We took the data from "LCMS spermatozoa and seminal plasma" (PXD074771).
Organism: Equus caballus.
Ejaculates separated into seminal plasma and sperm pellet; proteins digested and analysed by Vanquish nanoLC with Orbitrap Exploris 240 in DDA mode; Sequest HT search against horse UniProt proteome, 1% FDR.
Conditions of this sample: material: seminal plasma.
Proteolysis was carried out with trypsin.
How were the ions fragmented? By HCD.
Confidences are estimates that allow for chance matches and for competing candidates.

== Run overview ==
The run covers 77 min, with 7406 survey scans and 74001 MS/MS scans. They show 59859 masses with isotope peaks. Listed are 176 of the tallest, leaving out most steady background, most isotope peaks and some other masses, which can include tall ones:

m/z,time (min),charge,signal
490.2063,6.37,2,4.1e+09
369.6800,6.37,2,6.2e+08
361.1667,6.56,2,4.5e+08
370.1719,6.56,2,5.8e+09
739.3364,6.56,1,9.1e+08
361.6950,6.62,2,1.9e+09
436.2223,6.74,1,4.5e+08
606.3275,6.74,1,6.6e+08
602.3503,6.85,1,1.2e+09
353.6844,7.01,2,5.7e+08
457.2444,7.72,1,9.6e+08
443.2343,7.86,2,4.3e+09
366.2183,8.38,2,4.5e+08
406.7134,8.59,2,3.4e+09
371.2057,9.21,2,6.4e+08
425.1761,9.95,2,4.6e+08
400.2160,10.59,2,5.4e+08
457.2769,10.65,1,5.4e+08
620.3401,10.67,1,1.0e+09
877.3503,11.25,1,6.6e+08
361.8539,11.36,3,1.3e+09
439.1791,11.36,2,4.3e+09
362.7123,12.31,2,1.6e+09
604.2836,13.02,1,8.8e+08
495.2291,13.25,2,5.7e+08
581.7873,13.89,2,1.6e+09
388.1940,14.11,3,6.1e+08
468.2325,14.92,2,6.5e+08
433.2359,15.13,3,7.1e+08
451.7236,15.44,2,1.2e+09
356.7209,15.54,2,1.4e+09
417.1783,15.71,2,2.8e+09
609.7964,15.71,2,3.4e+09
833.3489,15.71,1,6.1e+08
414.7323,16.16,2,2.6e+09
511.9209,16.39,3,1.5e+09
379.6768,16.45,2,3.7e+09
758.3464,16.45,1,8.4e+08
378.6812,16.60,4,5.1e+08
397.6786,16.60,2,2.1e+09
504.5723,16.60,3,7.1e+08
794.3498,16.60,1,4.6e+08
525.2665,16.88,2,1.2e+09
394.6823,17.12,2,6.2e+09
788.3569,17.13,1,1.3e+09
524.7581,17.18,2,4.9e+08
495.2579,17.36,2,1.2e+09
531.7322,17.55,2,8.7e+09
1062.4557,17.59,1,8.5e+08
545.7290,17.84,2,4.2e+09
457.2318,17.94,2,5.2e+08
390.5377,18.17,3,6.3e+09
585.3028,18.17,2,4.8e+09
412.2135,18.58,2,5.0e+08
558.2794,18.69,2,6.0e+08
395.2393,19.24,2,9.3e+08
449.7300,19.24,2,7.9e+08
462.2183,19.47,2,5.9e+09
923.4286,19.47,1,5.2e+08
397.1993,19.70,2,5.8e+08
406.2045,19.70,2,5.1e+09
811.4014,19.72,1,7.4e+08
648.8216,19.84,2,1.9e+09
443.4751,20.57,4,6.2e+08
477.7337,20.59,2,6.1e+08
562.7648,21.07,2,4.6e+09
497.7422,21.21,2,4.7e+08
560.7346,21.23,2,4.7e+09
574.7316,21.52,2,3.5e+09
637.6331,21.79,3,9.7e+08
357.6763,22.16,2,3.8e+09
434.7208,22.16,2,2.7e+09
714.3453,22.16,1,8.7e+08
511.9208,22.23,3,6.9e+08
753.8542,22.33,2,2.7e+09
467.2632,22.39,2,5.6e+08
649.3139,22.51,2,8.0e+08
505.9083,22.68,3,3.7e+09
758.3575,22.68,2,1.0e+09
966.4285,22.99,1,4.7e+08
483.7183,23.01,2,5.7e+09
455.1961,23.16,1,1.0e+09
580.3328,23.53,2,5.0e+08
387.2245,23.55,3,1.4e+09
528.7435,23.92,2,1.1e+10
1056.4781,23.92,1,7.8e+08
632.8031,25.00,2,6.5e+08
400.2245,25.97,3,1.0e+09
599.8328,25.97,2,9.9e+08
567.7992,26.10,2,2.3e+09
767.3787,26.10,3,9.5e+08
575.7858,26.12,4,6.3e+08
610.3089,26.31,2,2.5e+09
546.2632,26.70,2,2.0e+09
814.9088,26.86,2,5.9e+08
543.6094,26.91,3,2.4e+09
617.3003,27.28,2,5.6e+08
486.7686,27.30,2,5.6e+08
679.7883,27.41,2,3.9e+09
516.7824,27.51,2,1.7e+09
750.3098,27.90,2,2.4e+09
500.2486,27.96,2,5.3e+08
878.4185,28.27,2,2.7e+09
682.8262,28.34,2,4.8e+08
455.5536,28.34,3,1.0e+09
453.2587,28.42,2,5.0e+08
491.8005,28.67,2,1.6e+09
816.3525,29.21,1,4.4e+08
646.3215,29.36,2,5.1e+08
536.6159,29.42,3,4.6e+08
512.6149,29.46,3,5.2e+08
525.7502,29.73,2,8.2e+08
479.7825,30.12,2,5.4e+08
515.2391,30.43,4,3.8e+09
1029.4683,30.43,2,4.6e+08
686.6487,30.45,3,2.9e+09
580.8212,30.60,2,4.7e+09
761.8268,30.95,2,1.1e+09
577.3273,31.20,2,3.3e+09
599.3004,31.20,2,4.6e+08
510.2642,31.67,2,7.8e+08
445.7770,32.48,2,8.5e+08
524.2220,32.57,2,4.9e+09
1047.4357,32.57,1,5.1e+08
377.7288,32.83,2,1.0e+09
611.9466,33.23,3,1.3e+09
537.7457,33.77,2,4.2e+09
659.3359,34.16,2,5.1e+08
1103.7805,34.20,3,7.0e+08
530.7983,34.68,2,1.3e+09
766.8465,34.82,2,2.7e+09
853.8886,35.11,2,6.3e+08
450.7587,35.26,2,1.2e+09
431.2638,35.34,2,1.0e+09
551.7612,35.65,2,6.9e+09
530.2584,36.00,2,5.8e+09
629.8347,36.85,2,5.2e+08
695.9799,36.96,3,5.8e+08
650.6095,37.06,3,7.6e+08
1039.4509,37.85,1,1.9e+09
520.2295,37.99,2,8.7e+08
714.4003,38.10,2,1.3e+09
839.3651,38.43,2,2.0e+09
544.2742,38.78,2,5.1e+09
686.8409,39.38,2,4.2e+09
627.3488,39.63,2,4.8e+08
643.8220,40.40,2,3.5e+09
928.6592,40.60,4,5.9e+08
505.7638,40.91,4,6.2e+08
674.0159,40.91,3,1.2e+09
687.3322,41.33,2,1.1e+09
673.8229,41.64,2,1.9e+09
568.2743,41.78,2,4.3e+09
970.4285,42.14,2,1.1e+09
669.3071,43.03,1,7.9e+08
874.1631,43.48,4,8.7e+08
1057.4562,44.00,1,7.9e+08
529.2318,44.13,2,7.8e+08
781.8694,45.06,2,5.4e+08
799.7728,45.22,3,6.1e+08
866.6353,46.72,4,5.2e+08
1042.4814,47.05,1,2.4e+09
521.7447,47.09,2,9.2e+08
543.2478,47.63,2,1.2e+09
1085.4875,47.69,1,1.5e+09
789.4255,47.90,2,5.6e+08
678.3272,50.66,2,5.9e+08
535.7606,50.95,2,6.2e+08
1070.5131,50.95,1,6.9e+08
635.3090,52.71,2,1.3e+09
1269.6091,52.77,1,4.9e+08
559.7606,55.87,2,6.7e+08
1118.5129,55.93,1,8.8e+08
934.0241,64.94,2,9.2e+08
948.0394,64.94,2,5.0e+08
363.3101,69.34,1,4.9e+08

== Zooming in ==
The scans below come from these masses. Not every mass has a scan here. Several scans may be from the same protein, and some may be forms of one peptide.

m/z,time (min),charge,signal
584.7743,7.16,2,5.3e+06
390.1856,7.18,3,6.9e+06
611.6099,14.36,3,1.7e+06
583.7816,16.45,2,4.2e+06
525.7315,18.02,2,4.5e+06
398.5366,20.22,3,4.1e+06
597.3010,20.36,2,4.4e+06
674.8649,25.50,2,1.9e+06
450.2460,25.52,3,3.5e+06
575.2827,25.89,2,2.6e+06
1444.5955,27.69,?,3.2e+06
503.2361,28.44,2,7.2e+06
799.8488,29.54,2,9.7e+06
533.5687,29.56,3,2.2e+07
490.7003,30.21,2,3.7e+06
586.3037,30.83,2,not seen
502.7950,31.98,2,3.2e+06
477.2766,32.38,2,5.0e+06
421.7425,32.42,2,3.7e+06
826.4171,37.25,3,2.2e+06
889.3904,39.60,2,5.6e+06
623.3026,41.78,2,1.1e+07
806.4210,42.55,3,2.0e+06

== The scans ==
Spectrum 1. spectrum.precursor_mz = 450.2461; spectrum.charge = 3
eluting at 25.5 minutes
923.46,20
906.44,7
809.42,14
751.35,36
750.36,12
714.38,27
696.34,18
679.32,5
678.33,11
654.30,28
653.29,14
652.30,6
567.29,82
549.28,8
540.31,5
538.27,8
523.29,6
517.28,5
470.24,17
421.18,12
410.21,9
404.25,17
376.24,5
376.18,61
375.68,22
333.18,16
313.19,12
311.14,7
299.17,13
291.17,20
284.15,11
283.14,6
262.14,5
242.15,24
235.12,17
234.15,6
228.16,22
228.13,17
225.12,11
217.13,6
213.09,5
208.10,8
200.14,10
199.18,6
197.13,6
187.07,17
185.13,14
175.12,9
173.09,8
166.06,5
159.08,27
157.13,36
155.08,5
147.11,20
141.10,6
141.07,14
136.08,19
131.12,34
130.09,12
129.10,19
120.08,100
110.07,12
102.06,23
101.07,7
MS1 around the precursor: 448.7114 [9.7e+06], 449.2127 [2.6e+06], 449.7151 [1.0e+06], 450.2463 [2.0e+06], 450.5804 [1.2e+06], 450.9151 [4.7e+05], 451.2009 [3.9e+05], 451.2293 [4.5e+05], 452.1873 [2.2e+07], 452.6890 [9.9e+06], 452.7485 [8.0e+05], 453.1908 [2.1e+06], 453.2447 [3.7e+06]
Fragment ions:
147.11  y1
262.14  y2
333.18  y3
470.24  y4
567.29  y5
284.15  y5²⁺
696.34  y6
809.42  y7
923.46  y8
242.15  b2
313.19  b3
540.31  b5
129.10  y1-H2O
130.09  y1-NH3
549.28  y5-H2O
678.33  y6-H2O
906.44  y8-NH3
225.12  b2-NH3
523.29  b5-NH3
299.17  int(ALN)
421.18  int(PHAD)
101.07  imm Q
102.06  imm E
110.07  imm H
Candidate sequences:
* LQALNLEPHADK | 99%
Protein: ATP binding cassette subfamily A member 14 (ABCA14, F6UX18)

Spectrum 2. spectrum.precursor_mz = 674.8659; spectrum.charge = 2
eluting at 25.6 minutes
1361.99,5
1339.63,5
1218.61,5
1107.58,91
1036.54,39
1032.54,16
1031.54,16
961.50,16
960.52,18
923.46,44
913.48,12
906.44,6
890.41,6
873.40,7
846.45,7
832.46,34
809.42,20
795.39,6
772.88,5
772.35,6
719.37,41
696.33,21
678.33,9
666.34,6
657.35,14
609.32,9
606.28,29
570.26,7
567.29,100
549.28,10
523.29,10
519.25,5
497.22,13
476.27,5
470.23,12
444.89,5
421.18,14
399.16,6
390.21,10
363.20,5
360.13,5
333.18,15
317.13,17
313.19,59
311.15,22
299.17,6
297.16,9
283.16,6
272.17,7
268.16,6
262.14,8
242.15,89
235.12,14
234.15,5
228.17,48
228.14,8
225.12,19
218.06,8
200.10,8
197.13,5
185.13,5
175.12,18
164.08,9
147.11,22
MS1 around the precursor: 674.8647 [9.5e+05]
The same neutral mass as scan 1, at another charge and at about the same time. Recurring here: scan 1's y1, y2, y3, y4, y5, y6, y7 and y8.
Fragment ions:
147.11  y1
262.14  y2
333.18  y3
470.23  y4
567.29  y5
696.33  y6
809.42  y7
923.46  y8
1036.54  y9
1107.58  y10
242.15  b2
313.19  b3
549.28  y5-H2O
678.33  y6-H2O
906.44  y8-NH3
1218.61  y11-NH3
609.32  y11-H2O²⁺
225.12  b2-NH3
523.29  b5-NH3
185.13  int(AL)
200.10  int(QA)
235.12  int(PH)
299.17  int(ALN)
421.18  int(PHAD)
Candidate sequences:
* LQALNLEPHADK | 99%
Protein: ATP binding cassette subfamily A member 14 (ABCA14, F6UX18)
Further peaks fit a co-eluting peptide: VGC(cam)AQLLSESQR (2+), giving y1 175.12, b3 317.13, y3 390.21, y4 519.25, y5 606.28, y6 719.37, y8 960.52

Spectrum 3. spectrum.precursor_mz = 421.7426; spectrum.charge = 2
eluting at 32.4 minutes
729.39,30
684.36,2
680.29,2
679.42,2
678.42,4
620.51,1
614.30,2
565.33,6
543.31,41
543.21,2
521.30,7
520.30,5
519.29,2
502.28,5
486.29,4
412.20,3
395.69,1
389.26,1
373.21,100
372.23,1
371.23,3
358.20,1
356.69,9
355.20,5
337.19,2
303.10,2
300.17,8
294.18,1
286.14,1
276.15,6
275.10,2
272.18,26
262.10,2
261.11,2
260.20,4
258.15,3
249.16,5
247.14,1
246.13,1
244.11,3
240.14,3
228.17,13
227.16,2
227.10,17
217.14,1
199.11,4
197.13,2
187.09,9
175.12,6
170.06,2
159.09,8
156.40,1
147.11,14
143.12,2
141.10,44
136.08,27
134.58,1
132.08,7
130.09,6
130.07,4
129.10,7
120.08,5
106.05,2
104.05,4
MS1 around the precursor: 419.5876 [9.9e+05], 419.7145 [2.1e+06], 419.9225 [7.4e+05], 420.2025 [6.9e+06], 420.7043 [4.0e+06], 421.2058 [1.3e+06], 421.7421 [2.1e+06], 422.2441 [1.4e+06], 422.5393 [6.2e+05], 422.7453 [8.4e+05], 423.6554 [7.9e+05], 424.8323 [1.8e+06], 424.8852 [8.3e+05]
Fragment ions:
147.11  y1
276.15  y2
373.21  y3
486.29  y4
543.31  y5
729.39  y6
300.17  b2
129.10  y1-H2O
130.09  y1-NH3
258.15  y2-H2O
355.20  y3-H2O
356.69  y6-NH3²⁺
272.18  a2
199.11  int(PE-CO)
227.10  int(PE)
244.11  int(WG)
159.09  imm W
Candidate sequences:
* LWGIPEK | 99%
Protein: ATP binding cassette subfamily A member 14 (ABCA14, F6UX18)

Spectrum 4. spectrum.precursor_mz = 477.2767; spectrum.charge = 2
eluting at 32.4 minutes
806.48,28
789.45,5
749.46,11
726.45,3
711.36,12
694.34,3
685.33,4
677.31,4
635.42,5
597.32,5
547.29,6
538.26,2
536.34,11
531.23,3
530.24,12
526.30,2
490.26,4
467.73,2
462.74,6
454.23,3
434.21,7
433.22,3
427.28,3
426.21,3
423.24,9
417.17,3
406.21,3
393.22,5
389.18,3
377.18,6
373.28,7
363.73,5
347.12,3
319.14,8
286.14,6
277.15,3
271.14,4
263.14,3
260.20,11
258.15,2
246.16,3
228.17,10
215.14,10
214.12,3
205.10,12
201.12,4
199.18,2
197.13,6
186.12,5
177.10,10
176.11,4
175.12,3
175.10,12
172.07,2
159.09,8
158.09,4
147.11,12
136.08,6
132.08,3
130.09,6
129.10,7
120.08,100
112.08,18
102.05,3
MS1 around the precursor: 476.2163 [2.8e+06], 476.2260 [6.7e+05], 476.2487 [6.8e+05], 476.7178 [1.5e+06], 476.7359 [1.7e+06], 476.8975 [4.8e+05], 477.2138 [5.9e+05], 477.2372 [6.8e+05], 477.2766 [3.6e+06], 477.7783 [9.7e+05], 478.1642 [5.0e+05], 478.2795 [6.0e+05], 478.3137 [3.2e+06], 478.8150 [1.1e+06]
Fragment ions:
147.11  y1
260.20  y2
373.28  y3
536.34  y4
635.42  y5
749.46  y6
806.48  y7
205.10  b2
319.14  b3
129.10  y1-H2O
130.09  y1-NH3
789.45  y7-NH3
177.10  a2
172.07  int(GN)
186.12  int(NV-CO)
214.12  int(NV)
263.14  int(VY)
271.14  int(GNV)
277.15  int(YI)
377.18  int(NVY)
434.21  int(GNVY)
120.08  imm F
136.08  imm Y
Candidate sequences:
* FGNVYILK | 99%
Protein: ATP binding cassette subfamily A member 14 (ABCA14, F6UX18)

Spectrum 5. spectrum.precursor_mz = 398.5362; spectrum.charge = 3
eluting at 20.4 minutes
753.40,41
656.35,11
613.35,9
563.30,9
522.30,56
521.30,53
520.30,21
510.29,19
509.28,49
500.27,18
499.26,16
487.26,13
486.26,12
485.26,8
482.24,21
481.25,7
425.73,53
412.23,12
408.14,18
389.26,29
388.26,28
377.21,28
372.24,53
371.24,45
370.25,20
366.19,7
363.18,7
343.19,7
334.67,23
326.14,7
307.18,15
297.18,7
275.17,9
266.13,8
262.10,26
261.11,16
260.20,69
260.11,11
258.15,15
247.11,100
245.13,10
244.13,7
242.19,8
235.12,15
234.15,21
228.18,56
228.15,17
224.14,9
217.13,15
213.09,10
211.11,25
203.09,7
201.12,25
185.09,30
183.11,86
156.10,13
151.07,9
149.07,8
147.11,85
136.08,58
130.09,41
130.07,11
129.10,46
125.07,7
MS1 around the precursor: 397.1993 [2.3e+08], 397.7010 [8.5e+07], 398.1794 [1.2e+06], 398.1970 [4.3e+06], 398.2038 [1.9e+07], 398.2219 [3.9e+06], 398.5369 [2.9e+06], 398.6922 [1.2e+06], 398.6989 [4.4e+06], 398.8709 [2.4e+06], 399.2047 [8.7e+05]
Fragment ions:
147.11  y1
275.17  y2
412.23  y3
509.28  y4
656.35  y5
753.40  y6
377.21  y6²⁺
425.73  y7²⁺
129.10  y1-H2O
130.09  y1-NH3
258.15  y2-NH3
211.11  b2-H2O
326.14  b3-H2O
201.12  a2
363.18  int(PHQ)
Candidate sequences:
* EVDPPFPHQK | 99%
Protein: Extracellular matrix protein 1 (ECM1, F6QYS3)

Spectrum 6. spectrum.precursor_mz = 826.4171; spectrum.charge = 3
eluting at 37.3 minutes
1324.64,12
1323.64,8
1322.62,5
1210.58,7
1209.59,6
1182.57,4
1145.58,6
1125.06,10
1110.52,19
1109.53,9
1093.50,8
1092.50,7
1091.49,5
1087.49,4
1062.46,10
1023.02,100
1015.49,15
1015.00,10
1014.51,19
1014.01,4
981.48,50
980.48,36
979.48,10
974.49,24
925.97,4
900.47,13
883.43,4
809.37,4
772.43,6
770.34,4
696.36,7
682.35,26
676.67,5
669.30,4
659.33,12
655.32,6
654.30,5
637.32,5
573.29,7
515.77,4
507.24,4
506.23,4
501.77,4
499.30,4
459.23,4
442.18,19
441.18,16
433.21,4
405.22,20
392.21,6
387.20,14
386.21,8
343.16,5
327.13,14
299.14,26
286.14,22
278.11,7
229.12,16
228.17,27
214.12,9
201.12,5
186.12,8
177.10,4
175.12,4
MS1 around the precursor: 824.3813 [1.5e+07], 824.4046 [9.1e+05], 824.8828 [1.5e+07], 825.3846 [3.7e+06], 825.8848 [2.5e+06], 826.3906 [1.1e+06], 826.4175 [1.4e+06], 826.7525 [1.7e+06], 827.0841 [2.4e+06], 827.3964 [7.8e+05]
Fragment ions:
175.12  y1
386.21  y3
499.30  y4
659.33  y5
900.47  y7
1015.49  y8
925.97  y16²⁺
974.49  y17²⁺
1023.02  y18²⁺
1125.06  y20²⁺
1182.57  y21²⁺
229.12  b2
286.14  b3
433.21  b4
1014.01  y18-H2O²⁺
1014.51  y18-NH3²⁺
201.12  a2
405.22  a4
343.16  int(NLD)
387.20  int(IC(cam)L)
Candidate sequences:
* LDGFPPGRPSPNNLDQIC(cam)LPNR | 99%
Protein: Extracellular matrix protein 1 (ECM1, F6QYS3)

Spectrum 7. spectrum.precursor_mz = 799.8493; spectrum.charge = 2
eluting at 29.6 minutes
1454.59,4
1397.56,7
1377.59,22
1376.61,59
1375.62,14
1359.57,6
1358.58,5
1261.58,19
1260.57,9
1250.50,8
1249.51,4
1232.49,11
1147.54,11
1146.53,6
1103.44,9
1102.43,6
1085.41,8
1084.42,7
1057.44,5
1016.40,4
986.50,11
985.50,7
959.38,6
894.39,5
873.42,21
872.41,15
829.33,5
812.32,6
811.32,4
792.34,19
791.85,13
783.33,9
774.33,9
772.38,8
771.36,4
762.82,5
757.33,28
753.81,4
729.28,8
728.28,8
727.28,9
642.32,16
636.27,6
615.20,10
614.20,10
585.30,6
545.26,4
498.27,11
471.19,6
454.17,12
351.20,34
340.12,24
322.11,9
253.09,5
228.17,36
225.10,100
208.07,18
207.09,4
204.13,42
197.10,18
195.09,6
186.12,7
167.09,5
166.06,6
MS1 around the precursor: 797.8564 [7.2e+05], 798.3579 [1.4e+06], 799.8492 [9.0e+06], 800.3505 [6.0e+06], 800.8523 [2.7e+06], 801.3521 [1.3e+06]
Fragment ions:
204.13  y2
351.20  y3
498.27  y4
585.30  y5
642.32  y6
771.36  y7
872.41  y8
985.50  y9
225.10  b2
340.12  b3
454.17  b4
614.20  b5
727.28  b6
186.12  y2-H2O
207.09  b2-H2O
322.11  b3-H2O
197.10  a2
Candidate sequences:
* SHDNC(cam)ITEGSFFGK | 99%
Protein: Epididymal sperm-binding protein 1 (ELSPBP1, A0A9L0SM97)

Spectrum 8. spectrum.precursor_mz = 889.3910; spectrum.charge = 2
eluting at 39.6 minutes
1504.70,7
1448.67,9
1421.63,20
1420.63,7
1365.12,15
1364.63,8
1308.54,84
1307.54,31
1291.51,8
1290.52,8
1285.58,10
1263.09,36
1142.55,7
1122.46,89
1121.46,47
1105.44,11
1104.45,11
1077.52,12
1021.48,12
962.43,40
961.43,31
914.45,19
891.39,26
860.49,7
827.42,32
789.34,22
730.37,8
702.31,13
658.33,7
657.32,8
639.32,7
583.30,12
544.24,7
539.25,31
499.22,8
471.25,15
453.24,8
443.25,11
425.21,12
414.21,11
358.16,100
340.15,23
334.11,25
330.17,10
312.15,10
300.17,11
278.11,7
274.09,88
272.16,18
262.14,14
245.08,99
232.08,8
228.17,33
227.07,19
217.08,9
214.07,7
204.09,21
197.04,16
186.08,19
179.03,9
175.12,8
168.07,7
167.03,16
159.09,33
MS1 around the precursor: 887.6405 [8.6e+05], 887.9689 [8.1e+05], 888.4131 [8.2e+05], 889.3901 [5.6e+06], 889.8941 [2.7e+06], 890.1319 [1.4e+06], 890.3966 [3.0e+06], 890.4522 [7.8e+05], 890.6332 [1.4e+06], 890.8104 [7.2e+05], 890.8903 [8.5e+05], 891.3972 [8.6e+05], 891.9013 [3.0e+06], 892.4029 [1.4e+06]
Fragment ions:
262.14  y2
425.21  y3
539.25  y4
702.31  y5
789.34  y6
961.43  y8
1121.46  y9
1307.54  y10
1420.63  y11
245.08  b2
358.16  b3
471.25  b4
657.32  b5
1290.52  y10-NH3
227.07  b2-H2O
340.15  b3-H2O
453.24  b4-H2O
639.32  b5-H2O
217.08  a2
330.17  a3
443.25  a4
159.09  imm W
Candidate sequences:
* EDLLWC(cam)ATSYNYDK | 99%
Protein: Epididymal sperm-binding protein 1 (ELSPBP1, A0A9L0SM97)

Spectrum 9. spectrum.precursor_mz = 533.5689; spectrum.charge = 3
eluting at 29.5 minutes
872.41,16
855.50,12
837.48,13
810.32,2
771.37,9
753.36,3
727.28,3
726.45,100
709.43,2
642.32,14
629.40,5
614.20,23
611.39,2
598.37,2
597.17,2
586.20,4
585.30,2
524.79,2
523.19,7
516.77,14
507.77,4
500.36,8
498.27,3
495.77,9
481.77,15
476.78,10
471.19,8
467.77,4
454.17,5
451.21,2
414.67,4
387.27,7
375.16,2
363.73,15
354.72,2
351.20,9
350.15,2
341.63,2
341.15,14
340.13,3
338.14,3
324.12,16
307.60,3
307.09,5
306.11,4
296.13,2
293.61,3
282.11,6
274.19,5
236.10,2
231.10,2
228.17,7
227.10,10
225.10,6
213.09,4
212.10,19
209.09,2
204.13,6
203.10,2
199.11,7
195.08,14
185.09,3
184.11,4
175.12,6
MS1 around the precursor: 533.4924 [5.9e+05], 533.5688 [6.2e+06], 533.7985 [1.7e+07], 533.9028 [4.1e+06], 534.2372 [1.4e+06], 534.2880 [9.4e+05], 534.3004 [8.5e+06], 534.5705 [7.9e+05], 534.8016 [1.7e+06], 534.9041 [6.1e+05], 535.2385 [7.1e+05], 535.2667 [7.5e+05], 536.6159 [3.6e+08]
The same neutral mass as scan 7, in a different charge state and at about the same time. The peaks in common include that scan's b6, y2, y3, y4, y5, y6, y7 and y8.
Fragment ions:
204.13  y2
351.20  y3
498.27  y4
585.30  y5
642.32  y6
771.37  y7
872.41  y8
225.10  b2
340.13  b3
454.17  b4
614.20  b5
307.60  b5²⁺
727.28  b6
414.67  b7²⁺
753.36  y7-H2O
597.17  b5-NH3
810.32  b7-H2O
586.20  a5
Candidate sequences:
* SHDNC(cam)ITEGSFFGK | 99%
Protein: Epididymal sperm-binding protein 1 (ELSPBP1, A0A9L0SM97)
Further peaks fit a co-eluting peptide: NPEPELLVR (2+), giving y1 175.12, b2 212.10, y2 274.19, b3 341.15, y3 387.27, y4 500.36, y5 629.40, y6 726.45, y7 855.50

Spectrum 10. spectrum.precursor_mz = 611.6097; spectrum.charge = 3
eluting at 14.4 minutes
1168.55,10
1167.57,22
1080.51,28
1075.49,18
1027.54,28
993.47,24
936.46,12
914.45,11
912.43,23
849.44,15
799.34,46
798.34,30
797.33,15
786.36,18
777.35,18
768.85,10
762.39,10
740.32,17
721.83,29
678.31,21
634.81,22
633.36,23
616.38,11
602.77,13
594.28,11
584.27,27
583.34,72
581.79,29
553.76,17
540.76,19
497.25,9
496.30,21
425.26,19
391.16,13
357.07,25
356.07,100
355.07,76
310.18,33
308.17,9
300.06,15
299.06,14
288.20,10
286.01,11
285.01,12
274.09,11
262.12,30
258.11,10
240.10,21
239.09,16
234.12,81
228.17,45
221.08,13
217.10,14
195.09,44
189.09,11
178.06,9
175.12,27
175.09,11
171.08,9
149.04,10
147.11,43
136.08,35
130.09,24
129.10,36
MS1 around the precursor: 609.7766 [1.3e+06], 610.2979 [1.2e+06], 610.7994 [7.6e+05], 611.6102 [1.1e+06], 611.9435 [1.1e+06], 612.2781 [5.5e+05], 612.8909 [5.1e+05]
Fragment ions:
175.12  y1
288.20  y2
425.26  y3
496.30  y4
633.36  y5
762.39  y6
849.44  y7
936.46  y8
993.47  y9
497.25  y9²⁺
1080.51  y10
540.76  y10²⁺
584.27  y11²⁺
634.81  y12²⁺
678.31  y13²⁺
721.83  y14²⁺
786.36  y15²⁺
262.12  b2
391.16  b3
777.35  y15-H2O²⁺
234.12  a2
Candidate sequences:
* NFESSTSSGSSEHAHIR | 99%
Protein: ATP binding cassette subfamily A member 14 (ABCA14, F6UX18)

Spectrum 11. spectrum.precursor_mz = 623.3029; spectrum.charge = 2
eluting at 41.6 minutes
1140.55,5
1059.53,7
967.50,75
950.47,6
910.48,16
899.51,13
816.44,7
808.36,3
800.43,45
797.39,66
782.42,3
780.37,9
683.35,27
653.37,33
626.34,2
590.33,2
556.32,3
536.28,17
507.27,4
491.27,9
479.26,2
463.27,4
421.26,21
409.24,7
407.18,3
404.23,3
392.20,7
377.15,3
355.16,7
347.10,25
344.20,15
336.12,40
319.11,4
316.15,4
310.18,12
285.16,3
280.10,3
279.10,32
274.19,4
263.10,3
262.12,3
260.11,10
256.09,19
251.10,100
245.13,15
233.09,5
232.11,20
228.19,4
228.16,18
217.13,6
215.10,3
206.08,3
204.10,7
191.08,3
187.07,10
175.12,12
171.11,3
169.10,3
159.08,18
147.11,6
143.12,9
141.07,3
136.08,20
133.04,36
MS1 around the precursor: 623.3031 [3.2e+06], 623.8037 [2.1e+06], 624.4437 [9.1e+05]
Fragment ions:
147.11  y1
310.18  y2
409.24  y3
556.32  y4
653.37  y5
800.43  y6
899.51  y7
1059.53  y8
187.07  b2
347.10  b3
159.08  a2
319.11  a3
344.20  int(VFP)
392.20  int(FPF)
407.18  int(C(cam)VF)
491.27  int(VFPF)
133.04  imm C(cam)
136.08  imm Y
Candidate sequences:
* DAC(cam)VFPFVYK | 99%
Protein: Epididymal sperm-binding protein 1 (ELSPBP1, A0A9L0SM97)

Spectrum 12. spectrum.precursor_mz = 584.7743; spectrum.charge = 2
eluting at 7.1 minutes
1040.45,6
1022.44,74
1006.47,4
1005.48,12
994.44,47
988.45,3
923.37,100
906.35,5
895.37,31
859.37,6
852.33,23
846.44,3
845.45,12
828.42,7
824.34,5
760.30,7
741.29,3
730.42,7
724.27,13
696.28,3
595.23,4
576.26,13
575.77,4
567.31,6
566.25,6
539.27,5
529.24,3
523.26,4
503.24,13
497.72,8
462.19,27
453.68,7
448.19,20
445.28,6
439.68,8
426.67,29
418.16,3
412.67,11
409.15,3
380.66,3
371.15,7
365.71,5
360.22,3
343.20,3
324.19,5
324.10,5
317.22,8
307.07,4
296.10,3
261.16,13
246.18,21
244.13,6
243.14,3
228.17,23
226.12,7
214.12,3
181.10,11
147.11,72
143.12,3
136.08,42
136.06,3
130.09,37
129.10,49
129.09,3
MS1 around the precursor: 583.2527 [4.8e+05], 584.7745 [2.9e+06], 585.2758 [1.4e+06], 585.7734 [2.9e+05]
Fragment ions:
147.11  y1
246.18  y2
317.22  y3
445.28  y4
730.42  y6
365.71  y6²⁺
845.45  y7
1005.48  y8
503.24  y8²⁺
324.10  b2
595.23  b4
724.27  b5
852.33  b6
426.67  b6²⁺
923.37  b7
462.19  b7²⁺
1022.44  b8
129.10  y1-H2O
130.09  y1-NH3
828.42  y7-NH3
988.45  y8-NH3
418.16  b6-NH3²⁺
453.68  b7-NH3²⁺
696.28  a5
824.34  a6
895.37  a7
994.44  a8
575.77  precursor-H2O²⁺
576.26  precursor-NH3²⁺
529.24  int(DREQ)
136.08  imm Y
Candidate sequences:
* YC(cam)DREQAVK | 99%
Protein: Extracellular matrix protein 1 (ECM1, F6QYS3)

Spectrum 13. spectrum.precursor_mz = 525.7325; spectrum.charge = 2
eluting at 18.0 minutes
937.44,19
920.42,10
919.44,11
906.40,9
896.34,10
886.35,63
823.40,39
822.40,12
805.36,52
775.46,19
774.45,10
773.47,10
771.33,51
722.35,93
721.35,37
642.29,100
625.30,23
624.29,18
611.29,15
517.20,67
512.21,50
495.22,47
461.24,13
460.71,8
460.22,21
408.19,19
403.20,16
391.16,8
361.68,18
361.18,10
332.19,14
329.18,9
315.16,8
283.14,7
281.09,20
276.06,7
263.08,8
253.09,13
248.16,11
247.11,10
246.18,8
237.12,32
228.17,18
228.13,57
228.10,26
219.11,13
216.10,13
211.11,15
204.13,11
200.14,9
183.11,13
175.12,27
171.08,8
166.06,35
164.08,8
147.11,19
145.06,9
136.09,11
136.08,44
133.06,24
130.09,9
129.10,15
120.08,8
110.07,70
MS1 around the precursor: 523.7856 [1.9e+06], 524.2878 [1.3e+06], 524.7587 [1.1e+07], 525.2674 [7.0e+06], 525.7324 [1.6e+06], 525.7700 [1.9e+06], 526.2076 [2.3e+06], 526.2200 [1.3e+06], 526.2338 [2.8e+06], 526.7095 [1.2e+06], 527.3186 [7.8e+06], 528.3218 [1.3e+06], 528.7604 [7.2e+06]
Fragment ions:
147.11  y1
248.16  y2
408.19  y3
495.22  y4
642.29  y5
805.36  y6
906.40  y7
145.06  b2
129.10  y1-H2O
130.09  y1-NH3
228.10  b3-H2O
391.16  b4-H2O
120.08  imm F
136.08  imm Y
Candidate sequences:
* GSTYFSC(cam)TK | 99%
Protein: Epididymal sperm-binding protein 1 (ELSPBP1, A0A9L0SM97)

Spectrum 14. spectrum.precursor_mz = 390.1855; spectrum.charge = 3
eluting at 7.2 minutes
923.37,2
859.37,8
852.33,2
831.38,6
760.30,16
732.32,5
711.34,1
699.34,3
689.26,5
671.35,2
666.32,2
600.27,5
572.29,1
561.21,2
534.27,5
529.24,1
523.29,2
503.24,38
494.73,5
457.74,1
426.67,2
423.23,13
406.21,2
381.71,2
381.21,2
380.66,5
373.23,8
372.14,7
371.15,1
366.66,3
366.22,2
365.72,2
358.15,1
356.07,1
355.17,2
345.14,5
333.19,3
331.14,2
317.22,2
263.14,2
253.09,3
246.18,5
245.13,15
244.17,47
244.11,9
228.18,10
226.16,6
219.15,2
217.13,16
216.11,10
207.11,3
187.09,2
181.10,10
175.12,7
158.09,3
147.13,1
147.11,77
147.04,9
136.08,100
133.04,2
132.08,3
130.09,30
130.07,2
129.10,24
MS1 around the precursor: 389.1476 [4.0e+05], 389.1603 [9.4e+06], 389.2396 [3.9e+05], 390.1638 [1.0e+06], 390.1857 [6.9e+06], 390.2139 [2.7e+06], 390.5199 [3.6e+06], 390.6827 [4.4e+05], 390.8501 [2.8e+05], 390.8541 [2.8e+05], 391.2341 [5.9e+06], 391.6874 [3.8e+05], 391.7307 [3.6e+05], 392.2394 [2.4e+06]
The same neutral mass as scan 12, in a different charge state and at about the same time. Recurring here: that scan's b6, b6²⁺, b7, y1, y2, y3, y6²⁺ and y8²⁺.
Fragment ions:
147.11  y1
246.18  y2
317.22  y3
365.72  y6²⁺
423.23  y7²⁺
503.24  y8²⁺
852.33  b6
426.67  b6²⁺
923.37  b7
129.10  y1-H2O
130.09  y1-NH3
494.73  y8-NH3²⁺
561.21  int(C(cam)DRE)
133.04  imm C(cam)
136.08  imm Y
Candidate sequences:
* YC(cam)DREQAVK | 99%
Protein: Extracellular matrix protein 1 (ECM1, F6QYS3)

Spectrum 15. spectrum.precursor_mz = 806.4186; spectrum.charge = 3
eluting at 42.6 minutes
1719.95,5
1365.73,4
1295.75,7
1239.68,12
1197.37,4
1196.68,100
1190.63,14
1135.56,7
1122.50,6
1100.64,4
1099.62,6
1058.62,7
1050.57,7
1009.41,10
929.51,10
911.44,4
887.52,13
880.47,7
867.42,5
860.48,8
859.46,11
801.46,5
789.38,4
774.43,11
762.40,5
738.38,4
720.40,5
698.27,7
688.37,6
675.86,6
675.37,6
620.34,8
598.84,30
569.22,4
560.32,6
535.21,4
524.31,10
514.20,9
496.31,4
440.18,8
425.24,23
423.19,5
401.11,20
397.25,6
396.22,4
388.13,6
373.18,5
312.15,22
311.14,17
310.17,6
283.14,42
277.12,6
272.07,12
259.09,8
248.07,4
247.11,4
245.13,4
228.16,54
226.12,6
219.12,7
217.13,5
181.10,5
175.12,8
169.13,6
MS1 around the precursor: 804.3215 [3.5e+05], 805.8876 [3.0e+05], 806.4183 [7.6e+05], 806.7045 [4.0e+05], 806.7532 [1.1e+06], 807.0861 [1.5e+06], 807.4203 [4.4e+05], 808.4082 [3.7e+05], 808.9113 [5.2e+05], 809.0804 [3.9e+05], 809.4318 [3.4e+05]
Fragment ions:
310.17  y2
560.32  y4
688.37  y5
801.46  y6
929.51  y7
1099.62  y9
1196.68  y10
598.84  y10²⁺
1295.75  y11
1719.95  y15
860.48  y15²⁺
311.14  b2
440.18  b3
569.22  b4
698.27  b5
1009.41  b8
1122.50  b9
283.14  a2
259.09  int(EE)
277.12  int(FE)
312.15  int(PVD)
388.13  int(EEE)
396.22  int(PGIQ)
425.24  int(PVDL)
524.31  int(PVDLV)
Candidate sequences:
* YFEEEPVDLVPGIQIQHLYK | 99%
Protein: ATP binding cassette subfamily A member 14 (ABCA14, F6UX18)

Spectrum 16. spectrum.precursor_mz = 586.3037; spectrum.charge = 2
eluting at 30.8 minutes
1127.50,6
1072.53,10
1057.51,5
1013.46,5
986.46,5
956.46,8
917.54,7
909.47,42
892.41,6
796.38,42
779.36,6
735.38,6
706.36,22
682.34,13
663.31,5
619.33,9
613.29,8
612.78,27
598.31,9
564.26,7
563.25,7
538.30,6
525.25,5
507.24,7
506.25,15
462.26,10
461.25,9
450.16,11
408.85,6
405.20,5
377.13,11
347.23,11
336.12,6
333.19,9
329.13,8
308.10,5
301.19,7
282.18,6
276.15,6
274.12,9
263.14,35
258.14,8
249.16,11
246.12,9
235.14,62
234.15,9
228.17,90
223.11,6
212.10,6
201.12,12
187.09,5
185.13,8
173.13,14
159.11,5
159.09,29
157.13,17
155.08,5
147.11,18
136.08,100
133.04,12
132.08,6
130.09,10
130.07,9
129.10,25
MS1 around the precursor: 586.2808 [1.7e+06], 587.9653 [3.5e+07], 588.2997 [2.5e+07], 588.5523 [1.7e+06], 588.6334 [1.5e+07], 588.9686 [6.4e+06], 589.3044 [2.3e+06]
Fragment ions:
147.11  y1
234.15  y2
347.23  y3
462.26  y4
682.34  y6
796.38  y7
909.47  y8
1072.53  y9
263.14  b2
129.10  y1-H2O
130.09  y1-NH3
779.36  y7-NH3
235.14  a2
173.13  int(IS-CO)
201.12  int(IS)
336.12  int(GYD)
450.16  int(NGYD)
136.08  imm Y
Candidate sequences:
* VYINGYDISK | 99%
Protein: ATP binding cassette subfamily A member 14 (ABCA14, F6UX18)

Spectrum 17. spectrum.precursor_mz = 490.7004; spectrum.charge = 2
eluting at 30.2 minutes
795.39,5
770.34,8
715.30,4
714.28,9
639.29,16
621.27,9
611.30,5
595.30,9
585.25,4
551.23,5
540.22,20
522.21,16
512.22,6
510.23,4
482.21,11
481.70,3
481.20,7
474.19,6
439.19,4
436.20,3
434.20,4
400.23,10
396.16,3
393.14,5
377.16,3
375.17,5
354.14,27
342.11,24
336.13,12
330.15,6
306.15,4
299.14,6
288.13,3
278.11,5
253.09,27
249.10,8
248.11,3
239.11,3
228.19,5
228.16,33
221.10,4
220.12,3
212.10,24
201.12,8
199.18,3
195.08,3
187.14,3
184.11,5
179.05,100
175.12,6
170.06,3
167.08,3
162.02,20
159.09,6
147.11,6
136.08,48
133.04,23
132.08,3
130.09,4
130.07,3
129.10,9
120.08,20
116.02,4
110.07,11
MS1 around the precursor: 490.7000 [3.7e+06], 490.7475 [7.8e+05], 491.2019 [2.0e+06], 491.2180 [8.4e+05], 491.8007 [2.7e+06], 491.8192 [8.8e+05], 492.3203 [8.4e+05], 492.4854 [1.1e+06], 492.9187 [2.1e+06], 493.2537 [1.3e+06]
Fragment ions:
179.05  y1
342.11  y2
253.09  b2
354.14  b3
540.22  b4
639.29  b5
336.13  b3-H2O
522.21  b4-H2O
512.22  a4
611.30  a5
481.70  precursor-H2O²⁺
221.10  int(HT-H2O)
239.11  int(HT)
288.13  int(TW)
110.07  imm H
133.04  imm C(cam)
136.08  imm Y
159.09  imm W
Candidate sequences:
* DHTWVYC(cam) | 99%
Protein: Epididymal sperm-binding protein 1 (ELSPBP1, A0A9L0SM97)

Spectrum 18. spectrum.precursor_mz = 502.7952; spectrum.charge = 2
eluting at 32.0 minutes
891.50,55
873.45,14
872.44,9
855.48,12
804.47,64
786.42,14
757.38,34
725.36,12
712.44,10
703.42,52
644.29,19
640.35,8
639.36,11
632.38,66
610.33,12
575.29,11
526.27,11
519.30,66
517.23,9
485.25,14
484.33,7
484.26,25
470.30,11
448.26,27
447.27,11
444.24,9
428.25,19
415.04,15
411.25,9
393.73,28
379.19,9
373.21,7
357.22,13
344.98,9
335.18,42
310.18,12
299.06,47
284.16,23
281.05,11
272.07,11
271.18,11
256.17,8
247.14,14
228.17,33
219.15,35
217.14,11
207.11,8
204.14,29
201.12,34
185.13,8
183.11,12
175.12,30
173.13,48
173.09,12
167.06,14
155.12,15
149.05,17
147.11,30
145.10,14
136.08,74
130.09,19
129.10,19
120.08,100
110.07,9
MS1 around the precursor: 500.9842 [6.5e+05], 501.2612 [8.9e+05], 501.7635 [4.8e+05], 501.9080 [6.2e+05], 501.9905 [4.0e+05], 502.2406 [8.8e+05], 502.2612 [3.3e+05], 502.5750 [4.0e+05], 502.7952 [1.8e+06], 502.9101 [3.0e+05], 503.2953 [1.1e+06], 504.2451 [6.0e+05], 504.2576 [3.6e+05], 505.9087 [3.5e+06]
Fragment ions:
147.11  y1
204.14  y2
335.18  y3
448.26  y4
519.30  y5
632.38  y6
703.42  y7
804.47  y8
891.50  y9
201.12  b2
373.21  b4
129.10  y1-H2O
130.09  y1-NH3
393.73  y8-H2O²⁺
183.11  b2-H2O
284.16  b3-H2O
173.13  a2
145.10  int(TA-CO)
173.09  int(TA)
185.13  int(AI)
256.17  int(AIA)
357.22  int(TAIA)
Candidate sequences:
* LSTAIALMGK | 99%
Protein: ATP binding cassette subfamily A member 14 (ABCA14, F6UX18)

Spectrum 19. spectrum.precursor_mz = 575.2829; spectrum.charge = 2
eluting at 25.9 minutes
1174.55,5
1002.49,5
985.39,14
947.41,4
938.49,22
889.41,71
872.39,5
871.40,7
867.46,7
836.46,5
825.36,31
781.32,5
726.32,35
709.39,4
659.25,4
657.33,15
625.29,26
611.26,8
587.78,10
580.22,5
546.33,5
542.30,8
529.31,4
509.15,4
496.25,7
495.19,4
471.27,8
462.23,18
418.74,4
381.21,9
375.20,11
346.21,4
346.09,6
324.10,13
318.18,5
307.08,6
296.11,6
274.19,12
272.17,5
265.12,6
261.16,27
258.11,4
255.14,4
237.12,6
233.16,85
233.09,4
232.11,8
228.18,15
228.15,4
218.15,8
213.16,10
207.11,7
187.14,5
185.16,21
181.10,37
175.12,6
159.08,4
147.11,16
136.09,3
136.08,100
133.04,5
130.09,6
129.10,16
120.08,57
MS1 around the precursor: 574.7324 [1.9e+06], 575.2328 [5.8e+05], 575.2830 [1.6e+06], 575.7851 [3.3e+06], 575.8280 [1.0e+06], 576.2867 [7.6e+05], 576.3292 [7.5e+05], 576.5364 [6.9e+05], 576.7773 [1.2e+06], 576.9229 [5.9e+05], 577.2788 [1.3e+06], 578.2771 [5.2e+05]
Fragment ions:
147.11  y1
318.18  y3
375.20  y4
462.23  y5
625.29  y6
1002.49  y9
261.16  b2
889.41  b8
129.10  y1-H2O
130.09  y1-NH3
871.40  b8-H2O
233.16  a2
237.12  int(YT-CO)
265.12  int(YT)
120.08  imm F
136.08  imm Y
Candidate sequences:
* FIYTYSGGNK | 99%
Protein: ATP binding cassette subfamily A member 14 (ABCA14, F6UX18)
Further peaks fit a co-eluting peptide: DAALHAAC(cam)HVQPSATLDAAQPR (4+), giving y1 175.12, b3 258.11, y2 272.17, y4 471.27, y5 542.30, y6 657.33, b9 947.41, b11 1174.55

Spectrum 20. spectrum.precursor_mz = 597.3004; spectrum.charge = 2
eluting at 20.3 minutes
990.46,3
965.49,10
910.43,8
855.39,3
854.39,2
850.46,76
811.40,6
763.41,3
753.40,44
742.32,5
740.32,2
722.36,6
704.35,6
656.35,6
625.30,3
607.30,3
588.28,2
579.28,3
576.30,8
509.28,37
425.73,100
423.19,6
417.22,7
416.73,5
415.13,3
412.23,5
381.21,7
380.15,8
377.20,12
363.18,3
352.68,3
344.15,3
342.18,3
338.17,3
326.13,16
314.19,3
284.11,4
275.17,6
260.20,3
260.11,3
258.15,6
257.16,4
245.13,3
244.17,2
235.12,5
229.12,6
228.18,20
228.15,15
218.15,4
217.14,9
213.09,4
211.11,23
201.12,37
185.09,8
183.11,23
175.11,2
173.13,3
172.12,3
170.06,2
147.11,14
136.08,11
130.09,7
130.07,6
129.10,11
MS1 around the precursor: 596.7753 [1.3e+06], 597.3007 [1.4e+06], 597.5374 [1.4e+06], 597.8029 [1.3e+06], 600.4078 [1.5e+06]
Same neutral mass as scan 5, at another charge and at about the same time. Recurring here: that scan's y1, y2, y3, y4, y5, y6, y6²⁺ and y7²⁺.
Fragment ions:
147.11  y1
275.17  y2
412.23  y3
509.28  y4
656.35  y5
753.40  y6
377.20  y6²⁺
850.46  y7
425.73  y7²⁺
965.49  y8
229.12  b2
344.15  b3
129.10  y1-H2O
130.09  y1-NH3
257.16  y2-H2O
258.15  y2-NH3
417.22  y7-NH3²⁺
211.11  b2-H2O
326.13  b3-H2O
423.19  b4-H2O
201.12  a2
185.09  int(DP-CO)
213.09  int(DP)
235.12  int(PH)
245.13  int(PF)
342.18  int(PPF)
363.18  int(PHQ)
576.30  int(PPFPH)
607.30  int(PFPHQ)
704.35  int(PPFPHQ)
Candidate sequences:
* EVDPPFPHQK | 99%
Protein: Extracellular matrix protein 1 (ECM1, F6QYS3)

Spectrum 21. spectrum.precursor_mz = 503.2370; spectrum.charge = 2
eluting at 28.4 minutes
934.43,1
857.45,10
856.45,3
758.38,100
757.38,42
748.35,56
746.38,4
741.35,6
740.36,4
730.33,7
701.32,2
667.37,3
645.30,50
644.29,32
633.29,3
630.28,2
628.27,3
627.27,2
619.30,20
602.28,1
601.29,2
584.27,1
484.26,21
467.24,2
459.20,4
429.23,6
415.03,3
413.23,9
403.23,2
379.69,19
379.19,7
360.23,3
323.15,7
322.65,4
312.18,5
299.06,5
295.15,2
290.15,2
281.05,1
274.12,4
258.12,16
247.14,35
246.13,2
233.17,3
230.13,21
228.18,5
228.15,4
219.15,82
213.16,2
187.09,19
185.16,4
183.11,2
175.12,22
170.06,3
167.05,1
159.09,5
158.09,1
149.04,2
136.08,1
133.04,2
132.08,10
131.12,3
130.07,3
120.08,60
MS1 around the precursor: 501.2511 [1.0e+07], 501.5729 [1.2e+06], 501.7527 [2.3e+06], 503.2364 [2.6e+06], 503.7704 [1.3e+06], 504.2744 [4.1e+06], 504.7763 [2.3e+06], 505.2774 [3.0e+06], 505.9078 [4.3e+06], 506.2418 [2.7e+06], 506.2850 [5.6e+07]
Fragment ions:
175.12  y1
290.15  y2
403.23  y3
619.30  y5
748.35  y6
934.43  y7
258.12  b2
158.09  y1-NH3
602.28  y5-NH3
730.33  y6-H2O
459.20  y7-NH3²⁺
230.13  a2
159.09  imm W
Candidate sequences:
* AWEDTLDR | 99%
Protein: Extracellular matrix protein 1 (ECM1, F6QYS3)

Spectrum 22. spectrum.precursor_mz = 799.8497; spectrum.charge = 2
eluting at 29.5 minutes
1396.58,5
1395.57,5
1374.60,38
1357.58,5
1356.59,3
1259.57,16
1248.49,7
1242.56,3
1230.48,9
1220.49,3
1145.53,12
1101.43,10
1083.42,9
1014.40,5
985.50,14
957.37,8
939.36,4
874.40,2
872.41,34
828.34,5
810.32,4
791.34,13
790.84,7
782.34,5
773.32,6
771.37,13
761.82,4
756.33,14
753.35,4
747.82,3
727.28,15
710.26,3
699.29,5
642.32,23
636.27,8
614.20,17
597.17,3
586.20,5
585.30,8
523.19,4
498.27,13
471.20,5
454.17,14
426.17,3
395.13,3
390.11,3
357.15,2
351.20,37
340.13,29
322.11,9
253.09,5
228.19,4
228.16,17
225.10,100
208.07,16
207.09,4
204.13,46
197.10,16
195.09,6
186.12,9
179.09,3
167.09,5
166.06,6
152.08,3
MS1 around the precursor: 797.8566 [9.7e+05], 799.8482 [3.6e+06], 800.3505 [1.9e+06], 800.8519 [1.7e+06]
Same neutral mass as scan 9, at another charge and at about the same time. The peaks in common include that scan's b6, y2, y3, y4, y5, y6, y7 and y8.
Fragment ions:
204.13  y2
351.20  y3
498.27  y4
585.30  y5
642.32  y6
771.37  y7
872.41  y8
985.50  y9
1145.53  y10
1259.57  y11
1374.60  y12
756.33  y13²⁺
225.10  b2
340.13  b3
454.17  b4
614.20  b5
727.28  b6
828.34  b7
957.37  b8
1014.40  b9
1101.43  b10
1248.49  b11
1395.57  b12
186.12  y2-H2O
753.35  y7-H2O
1356.59  y12-H2O
1357.58  y12-NH3
747.82  y13-NH3²⁺
207.09  b2-H2O
322.11  b3-H2O
597.17  b5-NH3
710.26  b6-NH3
810.32  b7-H2O
939.36  b8-H2O
1083.42  b10-H2O
1230.48  b11-H2O
197.10  a2
426.17  a4
586.20  a5
699.29  a6
790.84  precursor-H2O²⁺
791.34  precursor-NH3²⁺
253.09  int(HD)
390.11  int(DNC(cam))
1396.58  b12 iso1
Candidate sequences:
* SHDNC(cam)ITEGSFFGK | 99%
Protein: Epididymal sperm-binding protein 1 (ELSPBP1, A0A9L0SM97)

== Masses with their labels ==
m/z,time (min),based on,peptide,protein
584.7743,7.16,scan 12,YC(cam)DREQAVK,ECM1
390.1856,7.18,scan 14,YC(cam)DREQAVK,ECM1
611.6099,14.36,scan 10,NFESSTSSGSSEHAHIR,ABCA14
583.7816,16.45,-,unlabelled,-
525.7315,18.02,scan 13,GSTYFSC(cam)TK,ELSPBP1
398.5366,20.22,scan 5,EVDPPFPHQK,ECM1
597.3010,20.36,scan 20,EVDPPFPHQK,ECM1
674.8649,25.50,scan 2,LQALNLEPHADK,ABCA14
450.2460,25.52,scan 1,LQALNLEPHADK,ABCA14
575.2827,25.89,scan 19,FIYTYSGGNK,ABCA14
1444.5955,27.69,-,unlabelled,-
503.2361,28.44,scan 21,AWEDTLDR,ECM1
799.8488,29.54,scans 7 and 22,SHDNC(cam)ITEGSFFGK,ELSPBP1
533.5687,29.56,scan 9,SHDNC(cam)ITEGSFFGK,ELSPBP1
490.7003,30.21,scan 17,DHTWVYC(cam),ELSPBP1
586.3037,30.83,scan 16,VYINGYDISK,ABCA14
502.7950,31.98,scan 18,LSTAIALMGK,ABCA14
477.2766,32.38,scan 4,FGNVYILK,ABCA14
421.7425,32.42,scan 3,LWGIPEK,ABCA14
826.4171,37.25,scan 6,LDGFPPGRPSPNNLDQIC(cam)LPNR,ECM1
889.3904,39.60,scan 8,EDLLWC(cam)ATSYNYDK,ELSPBP1
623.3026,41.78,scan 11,DAC(cam)VFPFVYK,ELSPBP1
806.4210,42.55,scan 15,YFEEEPVDLVPGIQIQHLYK,ABCA14

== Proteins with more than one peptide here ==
- Scans 1, 2, 3, 4, 10, 15, 16, 18 and 19: 8 peptides of ATP binding cassette subfamily A member 14 (ABCA14, F6UX18). These scans cover residues 472-491, 544-553, 824-840, 1420-1426, 1436-1457, 1460-1469 and 1542-1549 of its 1638 residues.
- Scans 5, 6, 12, 14, 20 and 21: 4 peptides of Extracellular matrix protein 1 (ECM1, F6QYS3). These scans cover residues 131-140, 186-207 and 383-399 of its 562 residues.
- Scans 7, 8, 9, 11, 13, 17 and 22: 5 peptides of Epididymal sperm-binding protein 1 (ELSPBP1, A0A9L0SM97). These scans cover residues 27-45, 84-97 and 203-223 of its 223 residues.